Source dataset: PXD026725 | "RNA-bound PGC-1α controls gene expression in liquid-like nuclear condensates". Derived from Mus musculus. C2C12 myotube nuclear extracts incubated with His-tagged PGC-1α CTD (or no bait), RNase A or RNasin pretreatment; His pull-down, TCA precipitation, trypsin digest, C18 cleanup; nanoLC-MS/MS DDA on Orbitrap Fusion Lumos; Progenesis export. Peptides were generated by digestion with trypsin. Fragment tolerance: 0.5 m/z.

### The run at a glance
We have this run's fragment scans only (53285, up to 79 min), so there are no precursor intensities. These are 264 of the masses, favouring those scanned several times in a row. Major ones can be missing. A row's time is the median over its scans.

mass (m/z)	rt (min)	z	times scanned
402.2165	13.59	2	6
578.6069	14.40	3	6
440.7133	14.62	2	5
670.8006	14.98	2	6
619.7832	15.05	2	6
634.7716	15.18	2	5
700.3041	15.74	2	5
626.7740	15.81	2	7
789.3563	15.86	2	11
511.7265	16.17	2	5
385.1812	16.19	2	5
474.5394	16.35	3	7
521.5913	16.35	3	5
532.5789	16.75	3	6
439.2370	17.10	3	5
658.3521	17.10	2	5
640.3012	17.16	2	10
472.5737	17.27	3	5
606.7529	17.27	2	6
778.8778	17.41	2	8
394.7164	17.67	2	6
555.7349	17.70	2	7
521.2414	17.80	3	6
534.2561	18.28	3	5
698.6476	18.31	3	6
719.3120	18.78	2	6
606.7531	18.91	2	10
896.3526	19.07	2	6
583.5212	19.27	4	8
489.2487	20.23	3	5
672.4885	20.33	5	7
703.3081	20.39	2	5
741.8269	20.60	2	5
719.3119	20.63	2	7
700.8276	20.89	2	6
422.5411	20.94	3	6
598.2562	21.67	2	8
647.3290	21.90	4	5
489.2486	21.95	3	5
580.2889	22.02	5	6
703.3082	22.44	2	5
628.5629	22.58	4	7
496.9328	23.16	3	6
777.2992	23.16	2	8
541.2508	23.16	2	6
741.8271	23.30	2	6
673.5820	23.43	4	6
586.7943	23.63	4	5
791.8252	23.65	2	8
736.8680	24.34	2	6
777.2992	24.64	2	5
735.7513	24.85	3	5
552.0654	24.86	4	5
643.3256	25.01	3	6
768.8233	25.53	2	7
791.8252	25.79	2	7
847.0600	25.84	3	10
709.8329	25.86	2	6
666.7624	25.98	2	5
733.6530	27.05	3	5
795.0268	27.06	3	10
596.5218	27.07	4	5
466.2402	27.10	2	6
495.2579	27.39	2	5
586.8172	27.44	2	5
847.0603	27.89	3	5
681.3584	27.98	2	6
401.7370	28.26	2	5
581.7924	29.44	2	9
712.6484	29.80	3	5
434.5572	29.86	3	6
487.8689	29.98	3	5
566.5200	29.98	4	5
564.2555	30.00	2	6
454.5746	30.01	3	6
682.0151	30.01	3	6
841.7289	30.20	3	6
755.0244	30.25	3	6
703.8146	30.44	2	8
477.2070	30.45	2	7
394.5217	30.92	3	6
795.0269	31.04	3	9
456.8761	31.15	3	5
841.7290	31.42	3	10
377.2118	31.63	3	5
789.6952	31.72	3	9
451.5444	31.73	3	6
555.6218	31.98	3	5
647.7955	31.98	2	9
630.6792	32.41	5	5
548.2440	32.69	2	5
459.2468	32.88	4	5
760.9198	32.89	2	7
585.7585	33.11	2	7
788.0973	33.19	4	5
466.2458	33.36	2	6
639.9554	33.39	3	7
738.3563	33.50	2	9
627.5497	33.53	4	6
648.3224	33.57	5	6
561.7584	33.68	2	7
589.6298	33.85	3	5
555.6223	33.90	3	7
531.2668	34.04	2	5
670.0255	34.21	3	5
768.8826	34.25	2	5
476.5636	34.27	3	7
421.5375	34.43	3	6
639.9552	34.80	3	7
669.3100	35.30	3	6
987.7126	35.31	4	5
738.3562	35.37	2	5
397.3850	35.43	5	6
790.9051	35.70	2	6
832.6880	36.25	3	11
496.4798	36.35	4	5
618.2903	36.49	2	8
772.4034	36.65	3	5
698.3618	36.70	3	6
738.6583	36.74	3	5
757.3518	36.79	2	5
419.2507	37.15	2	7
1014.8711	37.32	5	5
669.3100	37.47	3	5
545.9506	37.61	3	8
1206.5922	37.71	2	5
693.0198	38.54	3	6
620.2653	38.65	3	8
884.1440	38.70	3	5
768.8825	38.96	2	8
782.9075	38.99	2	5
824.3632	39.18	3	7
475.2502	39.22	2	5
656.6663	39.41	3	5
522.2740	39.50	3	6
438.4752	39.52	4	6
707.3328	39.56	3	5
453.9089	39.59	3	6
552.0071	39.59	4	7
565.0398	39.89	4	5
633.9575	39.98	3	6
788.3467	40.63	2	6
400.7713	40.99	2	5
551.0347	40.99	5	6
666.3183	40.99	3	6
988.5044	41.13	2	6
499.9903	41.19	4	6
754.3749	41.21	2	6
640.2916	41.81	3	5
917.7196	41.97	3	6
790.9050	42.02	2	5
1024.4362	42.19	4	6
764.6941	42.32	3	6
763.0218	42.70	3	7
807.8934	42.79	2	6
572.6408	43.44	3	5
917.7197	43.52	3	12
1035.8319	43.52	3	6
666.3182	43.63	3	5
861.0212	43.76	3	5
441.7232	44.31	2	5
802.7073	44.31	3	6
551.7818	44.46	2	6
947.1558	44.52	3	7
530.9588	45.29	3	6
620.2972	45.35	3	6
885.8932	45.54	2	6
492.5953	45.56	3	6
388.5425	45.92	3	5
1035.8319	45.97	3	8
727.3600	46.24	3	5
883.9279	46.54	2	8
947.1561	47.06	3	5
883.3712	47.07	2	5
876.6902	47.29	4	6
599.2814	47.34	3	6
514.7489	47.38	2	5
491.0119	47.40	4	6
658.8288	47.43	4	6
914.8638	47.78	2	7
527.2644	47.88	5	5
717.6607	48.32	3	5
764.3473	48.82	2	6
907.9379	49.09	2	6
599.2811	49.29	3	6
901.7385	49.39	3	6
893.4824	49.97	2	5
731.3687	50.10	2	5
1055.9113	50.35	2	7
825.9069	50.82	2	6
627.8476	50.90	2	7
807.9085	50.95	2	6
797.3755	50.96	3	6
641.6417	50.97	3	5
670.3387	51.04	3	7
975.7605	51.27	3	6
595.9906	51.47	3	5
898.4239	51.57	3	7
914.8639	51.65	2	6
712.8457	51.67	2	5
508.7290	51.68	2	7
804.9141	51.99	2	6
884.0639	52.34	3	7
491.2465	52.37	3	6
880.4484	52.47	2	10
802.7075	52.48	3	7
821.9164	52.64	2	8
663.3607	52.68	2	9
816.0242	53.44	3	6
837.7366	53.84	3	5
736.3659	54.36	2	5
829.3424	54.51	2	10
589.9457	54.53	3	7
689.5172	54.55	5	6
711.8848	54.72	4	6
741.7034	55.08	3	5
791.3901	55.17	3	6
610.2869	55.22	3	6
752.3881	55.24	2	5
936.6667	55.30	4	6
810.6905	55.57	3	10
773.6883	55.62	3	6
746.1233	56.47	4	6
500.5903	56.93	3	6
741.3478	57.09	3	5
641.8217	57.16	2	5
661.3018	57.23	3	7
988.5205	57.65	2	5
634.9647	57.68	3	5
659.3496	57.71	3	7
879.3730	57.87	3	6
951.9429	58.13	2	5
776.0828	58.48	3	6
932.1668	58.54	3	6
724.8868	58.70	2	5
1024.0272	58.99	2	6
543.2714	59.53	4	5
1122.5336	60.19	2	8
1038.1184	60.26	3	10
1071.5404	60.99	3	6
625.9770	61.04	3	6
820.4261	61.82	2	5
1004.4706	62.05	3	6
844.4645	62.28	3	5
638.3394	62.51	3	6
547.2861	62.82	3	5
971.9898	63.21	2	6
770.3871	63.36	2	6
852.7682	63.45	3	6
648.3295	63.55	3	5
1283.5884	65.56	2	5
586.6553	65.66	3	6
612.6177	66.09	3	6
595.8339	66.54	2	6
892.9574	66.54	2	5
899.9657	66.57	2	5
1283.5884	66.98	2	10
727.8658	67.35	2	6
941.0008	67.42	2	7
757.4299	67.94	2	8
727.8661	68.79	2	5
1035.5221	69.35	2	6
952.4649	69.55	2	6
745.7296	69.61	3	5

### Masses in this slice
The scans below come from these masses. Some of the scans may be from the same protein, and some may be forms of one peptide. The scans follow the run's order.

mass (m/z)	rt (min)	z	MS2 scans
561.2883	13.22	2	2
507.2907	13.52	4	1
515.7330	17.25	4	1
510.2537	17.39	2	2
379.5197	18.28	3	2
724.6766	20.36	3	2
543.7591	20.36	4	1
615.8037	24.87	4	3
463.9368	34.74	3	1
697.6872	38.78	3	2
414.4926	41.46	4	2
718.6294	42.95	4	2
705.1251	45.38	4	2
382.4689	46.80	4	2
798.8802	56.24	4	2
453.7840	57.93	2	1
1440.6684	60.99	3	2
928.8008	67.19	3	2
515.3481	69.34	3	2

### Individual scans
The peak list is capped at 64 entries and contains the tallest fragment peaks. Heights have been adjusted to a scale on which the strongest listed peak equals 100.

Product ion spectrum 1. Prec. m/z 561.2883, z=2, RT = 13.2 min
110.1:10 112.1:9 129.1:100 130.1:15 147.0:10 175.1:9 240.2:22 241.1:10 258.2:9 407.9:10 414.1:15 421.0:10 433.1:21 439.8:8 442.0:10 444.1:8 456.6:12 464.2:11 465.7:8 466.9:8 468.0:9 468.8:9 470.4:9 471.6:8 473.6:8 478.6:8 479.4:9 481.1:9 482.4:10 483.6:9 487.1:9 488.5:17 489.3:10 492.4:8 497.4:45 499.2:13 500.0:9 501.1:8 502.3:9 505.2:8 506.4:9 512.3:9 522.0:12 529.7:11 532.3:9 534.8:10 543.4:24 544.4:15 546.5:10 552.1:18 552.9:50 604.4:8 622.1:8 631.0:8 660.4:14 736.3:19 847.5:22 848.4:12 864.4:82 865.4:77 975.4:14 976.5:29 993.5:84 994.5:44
Proposed peptide: KEGFNRENK (prob. 98%)
Fragment matches:
mz,ion
129.1,y1-H2O
993.5,y8
864.4,y7
497.4,y8++
994.5,y8 13C
240.2,b2-H2O
488.5,b8++ or y8-H2O++
975.4,b8
660.4,y5
147.0,y1
258.2,b2
444.1,b4-H2O

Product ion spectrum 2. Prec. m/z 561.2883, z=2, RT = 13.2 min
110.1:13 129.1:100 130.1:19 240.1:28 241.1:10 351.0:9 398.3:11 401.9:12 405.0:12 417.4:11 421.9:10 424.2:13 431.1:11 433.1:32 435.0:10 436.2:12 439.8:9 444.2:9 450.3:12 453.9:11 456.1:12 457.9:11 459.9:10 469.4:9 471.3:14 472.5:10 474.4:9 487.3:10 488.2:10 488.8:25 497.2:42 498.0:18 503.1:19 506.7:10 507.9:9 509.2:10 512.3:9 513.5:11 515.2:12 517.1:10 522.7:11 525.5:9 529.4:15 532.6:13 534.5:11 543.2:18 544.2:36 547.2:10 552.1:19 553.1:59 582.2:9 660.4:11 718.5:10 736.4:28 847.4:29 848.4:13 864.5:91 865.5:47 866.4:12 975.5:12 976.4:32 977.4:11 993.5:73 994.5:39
The same precursor as scan 1 and at about the same time. Shared peaks include that scan's b8, y5, y7, y8 and y8++.
Proposed peptide: KEGFNRENK (prob. 99%)
Fragment matches:
mz,ion
129.1,y1-H2O
864.5,y7
993.5,y8
865.5,y7 13C
497.2,y8++
994.5,y8 13C
433.1,y7++
847.4,y7-NH3
240.1,b2-H2O
552.1,parent-H2O++
848.4,y7-NH3 13C
975.5,b8
660.4,y5
444.2,b4-H2O

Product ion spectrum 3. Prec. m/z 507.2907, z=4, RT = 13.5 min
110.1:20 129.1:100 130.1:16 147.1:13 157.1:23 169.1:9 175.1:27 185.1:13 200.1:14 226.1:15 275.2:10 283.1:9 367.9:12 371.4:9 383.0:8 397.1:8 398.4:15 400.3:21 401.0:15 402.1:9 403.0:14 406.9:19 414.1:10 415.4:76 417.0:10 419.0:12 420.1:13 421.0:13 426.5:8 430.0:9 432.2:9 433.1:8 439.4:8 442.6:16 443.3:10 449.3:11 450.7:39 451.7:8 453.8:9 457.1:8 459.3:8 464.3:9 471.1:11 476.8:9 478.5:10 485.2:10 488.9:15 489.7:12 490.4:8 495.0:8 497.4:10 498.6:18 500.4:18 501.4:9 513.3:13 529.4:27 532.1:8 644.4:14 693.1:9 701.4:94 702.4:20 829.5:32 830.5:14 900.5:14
Proposed peptide: KRLVLC[Carbamidomethyl]MELANGKPQIR (prob. 90%)
Fragment matches:
mz,ion
175.1,y1
157.1,y1-H2O
398.4,b3
513.3,y4
497.4,b4

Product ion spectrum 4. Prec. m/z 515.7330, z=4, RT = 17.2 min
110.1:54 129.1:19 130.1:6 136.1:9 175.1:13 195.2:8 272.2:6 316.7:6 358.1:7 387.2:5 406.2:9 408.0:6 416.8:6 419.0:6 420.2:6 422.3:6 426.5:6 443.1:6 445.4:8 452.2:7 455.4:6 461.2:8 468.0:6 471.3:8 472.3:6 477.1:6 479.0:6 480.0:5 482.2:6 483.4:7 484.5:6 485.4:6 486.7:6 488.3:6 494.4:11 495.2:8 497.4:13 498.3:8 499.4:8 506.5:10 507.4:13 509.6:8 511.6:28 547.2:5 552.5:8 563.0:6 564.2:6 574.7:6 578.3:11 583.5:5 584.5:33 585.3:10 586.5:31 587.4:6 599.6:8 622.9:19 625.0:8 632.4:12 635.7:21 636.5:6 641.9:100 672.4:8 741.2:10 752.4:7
Proposed peptide: HGDGGRHGDGYRYPESGSR (prob. 99%)
Fragment matches:
mz,ion
641.9,y18+++
110.1,immonium H
584.5,y16+++
586.5,y10++
511.6,parent-H2O++++
622.9,y17+++
175.1,y1
632.4,y6
494.4,y13+++
741.2,y13++
136.1,immonium Y
406.2,y4
672.4,y12++
509.6,b14+++
445.4,b9++
195.2,b2

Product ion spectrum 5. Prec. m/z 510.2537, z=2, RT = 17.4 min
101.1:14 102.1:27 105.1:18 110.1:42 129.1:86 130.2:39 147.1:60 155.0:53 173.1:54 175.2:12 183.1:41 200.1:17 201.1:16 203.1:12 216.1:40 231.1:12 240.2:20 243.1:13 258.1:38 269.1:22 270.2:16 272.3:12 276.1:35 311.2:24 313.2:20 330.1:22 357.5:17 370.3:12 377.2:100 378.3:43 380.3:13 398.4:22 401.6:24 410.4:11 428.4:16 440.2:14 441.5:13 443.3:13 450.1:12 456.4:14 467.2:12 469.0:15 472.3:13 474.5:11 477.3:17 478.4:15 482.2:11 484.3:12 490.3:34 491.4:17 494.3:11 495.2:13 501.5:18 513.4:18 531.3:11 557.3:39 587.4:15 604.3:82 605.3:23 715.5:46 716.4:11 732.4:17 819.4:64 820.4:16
Proposed peptide: EASQNITEK (prob. 99%)
Fragment matches:
mz,ion
377.2,y3
129.1,y1-H2O
604.3,y5
819.4,y7
147.1,y1
173.1,a2
183.1,b2-H2O
276.1,y2
490.3,y4
102.1,a1
605.3,y5 13C
501.5,parent-H2O++
732.4,y6
201.1,b2
820.4,y7 13C
472.3,y4-H2O
410.4,y7++

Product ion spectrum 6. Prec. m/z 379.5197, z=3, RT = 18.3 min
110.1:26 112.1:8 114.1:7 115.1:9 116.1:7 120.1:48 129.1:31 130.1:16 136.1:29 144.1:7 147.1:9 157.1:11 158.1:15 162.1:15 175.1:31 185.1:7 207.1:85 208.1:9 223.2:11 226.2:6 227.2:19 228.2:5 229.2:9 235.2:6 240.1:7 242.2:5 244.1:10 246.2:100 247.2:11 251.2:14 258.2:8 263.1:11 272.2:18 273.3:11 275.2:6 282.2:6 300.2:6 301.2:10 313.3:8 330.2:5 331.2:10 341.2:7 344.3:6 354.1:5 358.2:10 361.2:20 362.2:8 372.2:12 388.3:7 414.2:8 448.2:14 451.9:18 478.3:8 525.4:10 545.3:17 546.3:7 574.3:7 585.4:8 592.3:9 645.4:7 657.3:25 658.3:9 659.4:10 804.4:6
Proposed peptide: SFSRNPSDAR (prob. 99%)
Fragment matches:
mz,ion
246.2,y2
207.1,a2
120.1,immonium F
175.1,y1
361.2,y3
451.9,y8++
545.3,y5
158.1,y1-NH3
448.2,y4
157.1,y1-H2O
525.4,y9++
659.4,y6
592.3,b5
478.3,b4
574.3,b5-H2O
546.3,y5 13C
235.2,b2
330.2,y6++

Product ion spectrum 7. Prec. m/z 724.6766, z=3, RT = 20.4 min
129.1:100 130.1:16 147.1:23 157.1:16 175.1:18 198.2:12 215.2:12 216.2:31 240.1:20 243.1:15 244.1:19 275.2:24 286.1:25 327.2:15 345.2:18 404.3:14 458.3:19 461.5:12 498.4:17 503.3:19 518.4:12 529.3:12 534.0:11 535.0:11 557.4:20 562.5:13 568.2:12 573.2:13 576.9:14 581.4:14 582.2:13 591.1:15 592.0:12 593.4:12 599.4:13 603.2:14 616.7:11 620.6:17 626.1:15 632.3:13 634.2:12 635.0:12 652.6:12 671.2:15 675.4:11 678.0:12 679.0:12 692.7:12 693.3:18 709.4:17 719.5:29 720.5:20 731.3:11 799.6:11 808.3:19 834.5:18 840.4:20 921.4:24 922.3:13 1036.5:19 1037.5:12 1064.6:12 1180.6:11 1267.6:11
Proposed peptide: SKELVSSSSSGSDSDSEVEKK (prob. 99%)
Fragment matches:
mz,ion
129.1,y1-H2O
216.2,b2
719.5,y6
275.2,y2
921.4,y8
147.1,y1
557.4,b5
458.3,b4
1036.5,y9
808.3,y16++
503.3,y4
345.2,b3
834.5,y7
327.2,b3-H2O
591.1,y11++
404.3,y3
562.5,y10++
922.3,y8 13C
632.3,y5
1037.5,y9 13C
678.0,y13++
461.5,y8++
198.2,b2-H2O
731.3,b7
1180.6,y11
1267.6,y12

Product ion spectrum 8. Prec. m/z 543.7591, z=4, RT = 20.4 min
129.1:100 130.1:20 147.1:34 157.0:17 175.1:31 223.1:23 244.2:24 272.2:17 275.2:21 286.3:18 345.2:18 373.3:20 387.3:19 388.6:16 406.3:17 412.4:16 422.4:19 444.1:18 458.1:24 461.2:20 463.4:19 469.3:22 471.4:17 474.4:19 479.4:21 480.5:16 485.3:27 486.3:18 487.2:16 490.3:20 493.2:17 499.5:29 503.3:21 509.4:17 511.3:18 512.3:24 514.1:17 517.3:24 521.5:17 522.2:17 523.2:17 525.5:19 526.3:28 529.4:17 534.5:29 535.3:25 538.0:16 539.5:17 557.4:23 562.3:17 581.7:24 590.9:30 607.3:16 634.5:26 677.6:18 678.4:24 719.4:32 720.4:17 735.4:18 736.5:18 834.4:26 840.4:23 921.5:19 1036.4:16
Same neutral mass as scan 7, at another charge and at about the same time. The peaks in common include scan 7's y4, y6, y7, y8, y8++, y9, y10++ and y11++.
Proposed peptide: SKELVSSSSSGSDSDSEVEKK (prob. 99%)
Fragment matches:
mz,ion
129.1,y1-H2O
147.1,y1
719.4,y6
590.9,y11++
485.3,y4-H2O
634.5,y12++
834.4,y7
458.1,b4
557.4,b5
275.2,y2
503.3,y4
461.2,y8++
921.5,y8
525.5,b11++
345.2,b3
720.4,y6 13C
562.3,y10++
1036.4,y9

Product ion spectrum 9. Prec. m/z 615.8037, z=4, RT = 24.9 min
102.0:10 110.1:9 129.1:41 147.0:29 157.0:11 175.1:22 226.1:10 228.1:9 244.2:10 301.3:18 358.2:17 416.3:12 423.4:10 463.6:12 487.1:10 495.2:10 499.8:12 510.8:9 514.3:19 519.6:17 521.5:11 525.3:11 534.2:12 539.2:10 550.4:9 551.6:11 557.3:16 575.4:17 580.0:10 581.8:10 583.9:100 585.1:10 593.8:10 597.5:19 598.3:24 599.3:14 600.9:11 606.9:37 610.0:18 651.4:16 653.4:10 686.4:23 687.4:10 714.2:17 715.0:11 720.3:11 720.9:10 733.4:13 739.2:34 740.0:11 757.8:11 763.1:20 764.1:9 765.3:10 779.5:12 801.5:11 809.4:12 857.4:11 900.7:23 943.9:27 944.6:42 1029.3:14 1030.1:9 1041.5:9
Proposed peptide: SSAGTGLSSGKRPSQEEDAQSVGPK (prob. 99%)
Fragment matches:
mz,ion
129.1,y1-H2O
739.2,y22+++
147.0,y1
943.9,y18++
598.3,y6-NH3
900.7,y17++
686.4,y7 or y13++
175.1,b2
301.3,y3
1029.3,y20++
801.5,y8
157.0,b2-H2O
720.3,y21+++ or a9
857.4,y16++
600.9,y17+++
244.2,y2
593.8,b13++
1041.5,y10-H2O
228.1,b3-H2O

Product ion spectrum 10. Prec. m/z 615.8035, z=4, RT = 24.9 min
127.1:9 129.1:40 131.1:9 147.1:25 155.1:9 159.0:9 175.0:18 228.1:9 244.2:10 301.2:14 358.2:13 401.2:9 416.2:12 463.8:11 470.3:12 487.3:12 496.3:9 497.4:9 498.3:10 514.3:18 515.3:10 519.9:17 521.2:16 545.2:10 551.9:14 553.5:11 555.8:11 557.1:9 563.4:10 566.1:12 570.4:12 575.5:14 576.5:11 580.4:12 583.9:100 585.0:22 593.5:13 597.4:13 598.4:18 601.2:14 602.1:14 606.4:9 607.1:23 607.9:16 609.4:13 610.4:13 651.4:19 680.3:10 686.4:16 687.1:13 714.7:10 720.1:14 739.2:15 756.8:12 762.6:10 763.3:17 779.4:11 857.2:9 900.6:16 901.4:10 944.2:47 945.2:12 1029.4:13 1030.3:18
The same precursor as scan 9 and at about the same time. Recurring here: scan 9's b2, y2, y3, y16++, y17++, y18++ and y20++.
Proposed peptide: SSAGTGLSSGKRPSQEEDAQSVGPK (prob. 99%)
Fragment matches:
mz,ion
944.2,y18++
129.1,y1-H2O
147.1,y1 or a2
175.0,b2
686.4,y7 or y13++
900.6,y17++
301.2,y3
1029.4,y20++
487.3,y5
244.2,y2
228.1,b3-H2O
857.2,y16++

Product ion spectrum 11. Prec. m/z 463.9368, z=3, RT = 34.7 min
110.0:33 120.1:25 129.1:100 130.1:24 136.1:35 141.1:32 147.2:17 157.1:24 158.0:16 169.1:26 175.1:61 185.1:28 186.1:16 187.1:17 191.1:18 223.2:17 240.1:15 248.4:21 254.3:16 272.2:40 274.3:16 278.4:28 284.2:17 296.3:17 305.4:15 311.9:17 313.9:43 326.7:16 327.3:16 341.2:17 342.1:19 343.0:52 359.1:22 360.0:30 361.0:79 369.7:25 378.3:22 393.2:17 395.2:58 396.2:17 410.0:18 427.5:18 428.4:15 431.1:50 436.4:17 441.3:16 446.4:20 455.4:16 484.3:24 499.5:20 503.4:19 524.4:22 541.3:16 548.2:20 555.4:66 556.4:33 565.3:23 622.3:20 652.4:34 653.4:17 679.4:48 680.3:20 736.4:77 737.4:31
Proposed peptide: GKKLNIGGGGLGYR (prob. 99%)
Fragment matches:
mz,ion
736.4,y8
175.1,y1
395.2,y3
679.4,y7
136.1,immonium Y
737.4,y8 13C
169.1,b2-NH3
565.3,y5
680.3,y7 13C
622.3,y6
548.2,y5-NH3
396.2,y3 13C
541.3,b5

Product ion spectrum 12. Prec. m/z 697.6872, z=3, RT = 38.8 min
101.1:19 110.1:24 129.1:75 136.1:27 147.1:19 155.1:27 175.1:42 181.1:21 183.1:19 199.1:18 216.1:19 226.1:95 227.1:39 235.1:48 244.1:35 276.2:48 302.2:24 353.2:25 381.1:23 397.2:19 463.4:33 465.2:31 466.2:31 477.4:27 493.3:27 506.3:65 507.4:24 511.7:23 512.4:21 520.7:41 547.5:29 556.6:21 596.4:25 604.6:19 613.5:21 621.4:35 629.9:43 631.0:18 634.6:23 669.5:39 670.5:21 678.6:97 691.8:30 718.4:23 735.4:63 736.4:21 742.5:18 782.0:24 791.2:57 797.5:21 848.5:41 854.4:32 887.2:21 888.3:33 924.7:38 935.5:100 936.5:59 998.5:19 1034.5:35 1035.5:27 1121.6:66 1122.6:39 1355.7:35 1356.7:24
Proposed peptide: QDGPLPKPHSVSLNDTETR (prob. 99%)
Fragment matches:
mz,ion
935.5,y8
678.6,y12++
226.1,b2-H2O
1121.6,y10
506.3,y4
735.4,y6
936.5,y8 13C
791.2,y14++
276.2,y2
629.9,y11++
175.1,y1
848.5,y7
1122.6,y10 13C
924.7,y17++
1034.5,y9
244.1,b2
1355.7,y12
621.4,y5
691.8,parent-H2O+++
493.3,b5-H2O
1035.5,y9 13C
507.4,y4 13C
782.0,y14-H2O++
1356.7,y12 13C
110.1,immonium H
381.1,b4-NH3
718.4,b7-H2O or y6-NH3
887.2,y16-H2O++
613.5,b12-H2O++
216.1,a2
101.1,a1
742.5,y13++

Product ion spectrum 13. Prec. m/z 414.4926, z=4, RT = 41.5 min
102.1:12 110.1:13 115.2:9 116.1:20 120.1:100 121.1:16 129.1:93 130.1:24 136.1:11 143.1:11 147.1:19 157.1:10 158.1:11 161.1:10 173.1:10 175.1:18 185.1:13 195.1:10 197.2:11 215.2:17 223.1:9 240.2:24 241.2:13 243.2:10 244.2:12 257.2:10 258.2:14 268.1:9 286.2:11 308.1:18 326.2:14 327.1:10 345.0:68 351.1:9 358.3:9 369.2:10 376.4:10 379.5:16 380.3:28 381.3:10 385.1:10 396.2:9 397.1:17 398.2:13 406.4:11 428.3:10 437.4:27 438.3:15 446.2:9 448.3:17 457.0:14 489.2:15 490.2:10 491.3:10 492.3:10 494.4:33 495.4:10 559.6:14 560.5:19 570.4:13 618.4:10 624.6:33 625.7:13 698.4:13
Proposed peptide: STEQILATLKGHTKK (prob. 99%)
Fragment matches:
mz,ion
129.1,y1-H2O
147.1,y1
457.0,y8++
570.4,y5
110.1,immonium H
698.4,y6
406.4,y7++
257.2,y2-H2O or y4++
376.4,y3
492.3,y9++
161.1,a2
446.2,b4

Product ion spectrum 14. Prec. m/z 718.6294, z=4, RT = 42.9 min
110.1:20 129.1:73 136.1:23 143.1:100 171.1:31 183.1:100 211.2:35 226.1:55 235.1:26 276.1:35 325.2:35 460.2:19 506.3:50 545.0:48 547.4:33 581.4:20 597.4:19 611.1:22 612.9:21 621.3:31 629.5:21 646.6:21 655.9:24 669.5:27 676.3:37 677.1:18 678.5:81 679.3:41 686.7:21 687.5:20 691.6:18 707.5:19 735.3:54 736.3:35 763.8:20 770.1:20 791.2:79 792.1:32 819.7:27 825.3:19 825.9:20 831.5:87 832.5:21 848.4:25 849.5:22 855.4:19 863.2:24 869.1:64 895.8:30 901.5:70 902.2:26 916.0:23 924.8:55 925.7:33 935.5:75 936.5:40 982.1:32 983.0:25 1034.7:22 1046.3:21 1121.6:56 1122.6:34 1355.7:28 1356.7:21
Against scan 12, the neutral mass is about 780.45 Da heavier. Recurring here: scan 12's y7, y8, y9, y10, y12, y12++, y14++ and y17++.
Proposed peptide: AVPLNASKQDGPLPKPHSVSLNDTETR (prob. 99%)
Fragment matches:
mz,ion
143.1,a2
678.5,y12++
791.2,y14++
935.5,y8
901.5,y25+++
869.1,y24+++
1121.6,y10
924.8,y17++
735.3,y6
506.3,y4
936.5,y8 13C
276.1,y2
1122.6,y10 13C
982.1,y18++
621.3,y5
171.1,b2
1355.7,y12
848.4,y7
1034.7,y9
1356.7,y12 13C
646.6,b13++
1046.3,y19++
110.1,immonium H

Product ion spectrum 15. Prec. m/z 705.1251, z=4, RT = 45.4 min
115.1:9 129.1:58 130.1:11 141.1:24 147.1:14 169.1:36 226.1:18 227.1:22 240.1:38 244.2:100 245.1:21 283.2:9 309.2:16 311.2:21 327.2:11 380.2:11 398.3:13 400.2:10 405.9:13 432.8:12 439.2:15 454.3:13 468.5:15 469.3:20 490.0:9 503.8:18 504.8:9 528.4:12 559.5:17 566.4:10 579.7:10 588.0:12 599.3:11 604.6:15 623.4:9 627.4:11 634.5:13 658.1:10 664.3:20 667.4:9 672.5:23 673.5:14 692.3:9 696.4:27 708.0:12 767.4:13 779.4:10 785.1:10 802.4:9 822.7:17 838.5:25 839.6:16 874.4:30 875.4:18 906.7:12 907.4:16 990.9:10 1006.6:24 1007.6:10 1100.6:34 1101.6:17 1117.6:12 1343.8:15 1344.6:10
Proposed peptide: KEAAKPAAAPAPAASAAPEPLKDSAFDPK (prob. 99%)
Fragment matches:
mz,ion
244.2,y2
129.1,y1-H2O
240.1,b2-H2O
1100.6,y10-NH3
696.4,b7
838.5,b9
1006.6,b11
672.5,y12++
311.2,b3-H2O
664.3,y6
503.8,b11++
822.7,y16++
559.5,y10++
1101.6,y10-NH3 13C
907.4,y8
839.6,b9 13C
468.5,b10++
1343.8,y12
147.1,y1
767.4,b8
454.3,y8++
1117.6,y10
588.0,b13++
906.7,y18++
708.0,y13++ or y22+++
528.4,b5
1007.6,b11 13C
400.2,b4
779.4,y7
1344.6,y12 13C
658.1,b15-H2O++
623.4,b14++
667.4,b15++

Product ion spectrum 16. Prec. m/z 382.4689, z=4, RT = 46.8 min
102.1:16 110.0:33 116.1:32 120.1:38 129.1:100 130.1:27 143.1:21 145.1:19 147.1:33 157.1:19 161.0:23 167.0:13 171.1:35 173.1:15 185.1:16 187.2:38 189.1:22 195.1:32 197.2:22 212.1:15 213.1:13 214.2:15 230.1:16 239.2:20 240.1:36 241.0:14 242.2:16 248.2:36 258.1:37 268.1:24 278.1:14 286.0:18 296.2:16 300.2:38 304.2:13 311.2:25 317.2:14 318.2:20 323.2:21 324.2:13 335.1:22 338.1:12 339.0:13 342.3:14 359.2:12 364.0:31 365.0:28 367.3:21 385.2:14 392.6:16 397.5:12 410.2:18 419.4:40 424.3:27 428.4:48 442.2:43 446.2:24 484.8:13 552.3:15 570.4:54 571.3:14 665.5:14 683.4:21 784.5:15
Against scan 13, this peptide measures about 128.09 Da lighter. Shared peaks include scan 13's b4 and y1. Moved by the same mass, divided by the ion's charge: scan 13's y3 to 248.2 (y2 here), y5 to 442.2 (y4 here), y6 to 570.4 (y5 here), y9++ to 428.4 (y8++ here).
Proposed peptide: STEQILATLKGHTK (prob. 99%)
Fragment matches:
mz,ion
129.1,y1-H2O
570.4,y5
428.4,y8++
442.2,y4
300.2,b3-H2O
248.2,y2
171.1,b2-H2O
147.1,y1
110.0,immonium H
424.3,y4-H2O
446.2,b4
189.1,b2
367.3,y3-H2O
683.4,y6
318.2,b3
230.1,y2-H2O
784.5,y7
385.2,y3
571.3,y5 13C
665.5,y6-H2O
484.8,y9++

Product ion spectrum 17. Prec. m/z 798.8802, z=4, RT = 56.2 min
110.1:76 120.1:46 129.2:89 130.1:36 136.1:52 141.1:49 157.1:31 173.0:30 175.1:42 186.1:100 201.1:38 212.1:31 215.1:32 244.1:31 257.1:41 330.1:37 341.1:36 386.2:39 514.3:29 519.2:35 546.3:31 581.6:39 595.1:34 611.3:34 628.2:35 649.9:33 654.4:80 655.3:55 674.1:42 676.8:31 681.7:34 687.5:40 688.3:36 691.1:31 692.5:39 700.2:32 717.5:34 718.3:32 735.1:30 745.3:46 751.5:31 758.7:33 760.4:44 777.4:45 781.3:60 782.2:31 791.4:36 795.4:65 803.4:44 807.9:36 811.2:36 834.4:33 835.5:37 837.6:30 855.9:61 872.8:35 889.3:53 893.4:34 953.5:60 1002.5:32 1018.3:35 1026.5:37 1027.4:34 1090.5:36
Proposed peptide: ANAEELASNLKQEGHNLGLLHGDM[Oxidation]DQSER (prob. 99%)
Fragment matches:
mz,ion
186.1,b2
110.1,immonium H
781.3,y6
175.1,y1
257.1,b3
386.2,b4
1026.5,y18++
1090.5,y19++ or y9
519.2,y4
628.2,b6
157.1,y1-H2O
782.2,y6 13C

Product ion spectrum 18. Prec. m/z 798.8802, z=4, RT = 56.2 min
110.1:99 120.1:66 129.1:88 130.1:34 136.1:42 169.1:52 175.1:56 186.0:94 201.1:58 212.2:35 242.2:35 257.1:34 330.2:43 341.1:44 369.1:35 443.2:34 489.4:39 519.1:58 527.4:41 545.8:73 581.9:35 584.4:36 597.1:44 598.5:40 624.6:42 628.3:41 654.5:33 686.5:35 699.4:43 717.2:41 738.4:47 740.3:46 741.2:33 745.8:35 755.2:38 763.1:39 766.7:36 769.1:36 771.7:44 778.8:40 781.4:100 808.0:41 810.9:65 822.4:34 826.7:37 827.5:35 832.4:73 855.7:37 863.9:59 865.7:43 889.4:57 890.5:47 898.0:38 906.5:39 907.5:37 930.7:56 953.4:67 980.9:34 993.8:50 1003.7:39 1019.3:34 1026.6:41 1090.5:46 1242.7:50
Same precursor as scan 17 and at about the same time. Recurring here: that scan's b2, b3, b6, y1, y6 and y18++.
Proposed peptide: ANAEELASNLKQEGHNLGLLHGDM[Oxidation]DQSER (prob. 90%)
Fragment matches:
mz,ion
781.4,y6
110.1,immonium H
186.0,b2
832.4,y22+++
953.4,y8
175.1,y1
1090.5,y9
699.4,b7
628.3,b6
1026.6,y18++
898.0,y16++
257.1,b3

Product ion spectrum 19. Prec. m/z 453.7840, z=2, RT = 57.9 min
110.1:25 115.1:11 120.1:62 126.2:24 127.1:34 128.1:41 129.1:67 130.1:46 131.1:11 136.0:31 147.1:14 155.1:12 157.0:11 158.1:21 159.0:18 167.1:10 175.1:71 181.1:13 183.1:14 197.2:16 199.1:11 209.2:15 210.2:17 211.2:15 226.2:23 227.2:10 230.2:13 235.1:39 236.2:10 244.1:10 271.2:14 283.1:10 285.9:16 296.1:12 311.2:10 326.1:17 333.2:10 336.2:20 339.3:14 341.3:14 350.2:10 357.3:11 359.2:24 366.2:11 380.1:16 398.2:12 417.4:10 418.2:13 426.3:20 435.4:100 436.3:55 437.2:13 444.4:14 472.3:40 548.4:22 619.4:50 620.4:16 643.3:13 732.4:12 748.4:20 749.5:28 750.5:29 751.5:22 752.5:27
Proposed peptide: MKVIFLR (prob. 35%)
Fragment matches:
mz,ion
435.4,y3
175.1,y1
120.1,immonium F
619.4,b5
472.3,b4
359.2,b3
548.4,y4
158.1,y1-NH3
620.4,b5 13C
341.3,b3-H2O
271.2,y2-NH3
418.2,y3-NH3
732.4,b6

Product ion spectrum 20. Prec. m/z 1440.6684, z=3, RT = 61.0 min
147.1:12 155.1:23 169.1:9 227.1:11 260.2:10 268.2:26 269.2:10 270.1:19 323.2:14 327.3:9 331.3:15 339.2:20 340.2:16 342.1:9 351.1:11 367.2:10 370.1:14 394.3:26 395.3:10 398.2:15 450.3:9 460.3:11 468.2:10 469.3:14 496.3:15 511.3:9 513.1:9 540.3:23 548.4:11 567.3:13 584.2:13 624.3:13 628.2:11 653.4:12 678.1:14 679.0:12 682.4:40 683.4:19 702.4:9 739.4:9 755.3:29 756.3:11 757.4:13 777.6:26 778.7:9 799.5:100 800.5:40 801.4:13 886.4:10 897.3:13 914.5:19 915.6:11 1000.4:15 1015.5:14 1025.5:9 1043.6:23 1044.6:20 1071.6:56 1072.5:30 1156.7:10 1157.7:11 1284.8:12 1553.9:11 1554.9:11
Proposed peptide: no confident match

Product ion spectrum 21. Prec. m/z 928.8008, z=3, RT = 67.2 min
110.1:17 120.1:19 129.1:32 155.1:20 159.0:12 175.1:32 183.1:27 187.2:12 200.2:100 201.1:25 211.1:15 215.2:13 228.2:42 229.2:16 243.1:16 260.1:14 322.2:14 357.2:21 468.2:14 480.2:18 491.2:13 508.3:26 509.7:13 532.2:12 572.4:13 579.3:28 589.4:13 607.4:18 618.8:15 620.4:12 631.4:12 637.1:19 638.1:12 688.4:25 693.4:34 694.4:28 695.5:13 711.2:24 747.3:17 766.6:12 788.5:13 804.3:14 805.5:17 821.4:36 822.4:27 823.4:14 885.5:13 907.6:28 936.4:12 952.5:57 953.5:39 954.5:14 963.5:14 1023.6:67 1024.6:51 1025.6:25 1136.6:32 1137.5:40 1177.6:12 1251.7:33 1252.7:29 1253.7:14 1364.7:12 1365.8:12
Proposed peptide: NLEGANQHVSKELLDLAMQNAWFR (prob. 99%)
Fragment matches:
mz,ion
200.2,a2
1023.6,y8
952.5,y7
1024.6,y8 13C
228.2,b2
953.5,y7 13C
821.4,y6
693.4,y5
1251.7,y10
175.1,y1
1136.6,y9
1252.7,y10 13C
579.3,y4
508.3,y3
711.2,b13++
357.2,b3
120.1,immonium F
110.1,immonium H
211.1,b2-NH3
468.2,b5-NH3
322.2,y2
963.5,b9
159.0,immonium W
1364.7,y11
1365.8,y11 13C

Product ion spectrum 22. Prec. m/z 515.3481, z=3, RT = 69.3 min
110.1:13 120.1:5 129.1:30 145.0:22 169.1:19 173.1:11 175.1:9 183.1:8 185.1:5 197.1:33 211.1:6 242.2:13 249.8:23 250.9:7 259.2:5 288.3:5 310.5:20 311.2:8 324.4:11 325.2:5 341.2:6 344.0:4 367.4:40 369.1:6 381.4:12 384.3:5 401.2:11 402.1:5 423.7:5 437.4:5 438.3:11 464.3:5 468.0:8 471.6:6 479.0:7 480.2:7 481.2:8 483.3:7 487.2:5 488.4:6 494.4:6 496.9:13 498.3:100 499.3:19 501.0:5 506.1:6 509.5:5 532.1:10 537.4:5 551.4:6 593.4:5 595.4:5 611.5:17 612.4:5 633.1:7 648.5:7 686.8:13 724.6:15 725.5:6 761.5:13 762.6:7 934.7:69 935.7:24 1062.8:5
Proposed peptide: ATPVIKPIILPLLR (prob. 99%)
Fragment matches:
mz,ion
498.3,y4
934.7,y8
935.7,y8 13C
249.8,y4++
145.0,a2 or y2++
499.3,y4 13C
611.5,y5
724.6,y6
242.2,a3
686.8,y12++
173.1,b2
401.2,y3
532.1,y9++
175.1,y1
468.0,y8++
725.5,y6 13C
369.1,b4
288.3,y2
612.4,y5 13C
1062.8,y9
509.5,parent-H2O+++
384.3,y3-NH3
464.3,b5-H2O

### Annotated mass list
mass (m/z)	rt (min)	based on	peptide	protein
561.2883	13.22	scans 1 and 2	KEGFNRENK	Ddx42
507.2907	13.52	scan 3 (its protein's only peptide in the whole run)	KRLVLC[Carbamidomethyl]MELANGKPQIR	Adamtsl2 (rests on one peptide)
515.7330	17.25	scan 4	HGDGGRHGDGYRYPESGSR	Ddx42
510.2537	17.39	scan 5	EASQNITEK	Mtrfr
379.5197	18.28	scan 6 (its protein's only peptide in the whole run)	SFSRNPSDAR	Sf1 (rests on one peptide)
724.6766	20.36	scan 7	SKELVSSSSSGSDSDSEVEKK	Sub1
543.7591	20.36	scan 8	SKELVSSSSSGSDSDSEVEKK	Sub1
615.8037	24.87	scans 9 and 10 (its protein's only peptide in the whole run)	SSAGTGLSSGKRPSQEEDAQSVGPK	Cry1 (rests on one peptide)
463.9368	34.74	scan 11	GKKLNIGGGGLGYR	Ddx42
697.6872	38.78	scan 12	QDGPLPKPHSVSLNDTETR	Vapa
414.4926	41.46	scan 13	STEQILATLKGHTKK	Prpf19
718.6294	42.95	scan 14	AVPLNASKQDGPLPKPHSVSLNDTETR	Vapa
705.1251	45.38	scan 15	KEAAKPAAAPAPAASAAPEPLKDSAFDPK	Myl4
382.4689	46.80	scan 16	STEQILATLKGHTK	Prpf19
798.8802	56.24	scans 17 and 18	ANAEELASNLKQEGHNLGLLHGDM[Oxidation]DQSER	Ddx42
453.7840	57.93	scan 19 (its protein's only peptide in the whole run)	MKVIFLR (only a guess)	Slc35a5, if the peptide is right (rests on one peptide)
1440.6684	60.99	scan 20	unassigned	-
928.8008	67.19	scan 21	NLEGANQHVSKELLDLAMQNAWFR	Ddx42
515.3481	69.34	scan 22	ATPVIKPIILPLLR	CEFIP

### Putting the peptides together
- Scans 1, 2, 4, 11, 17, 18 and 21: 5 peptides of ATP-dependent RNA helicase DDX42 (Ddx42, Q810A7). These scans cover residues 509-537, 616-639, 648-661, 829-847 and 882-890 of its 929 residues.
- Scans 12 and 14: 2 peptides of Vesicle-associated membrane protein-associated protein A (Vapa, Q9WV55). These scans cover residues 147-173 of its 249 residues.
- Scans 13 and 16: 2 peptides of Pre-mRNA-processing factor 19 (Prpf19, Q99KP6). These scans cover residues 252-266 of its 504 residues.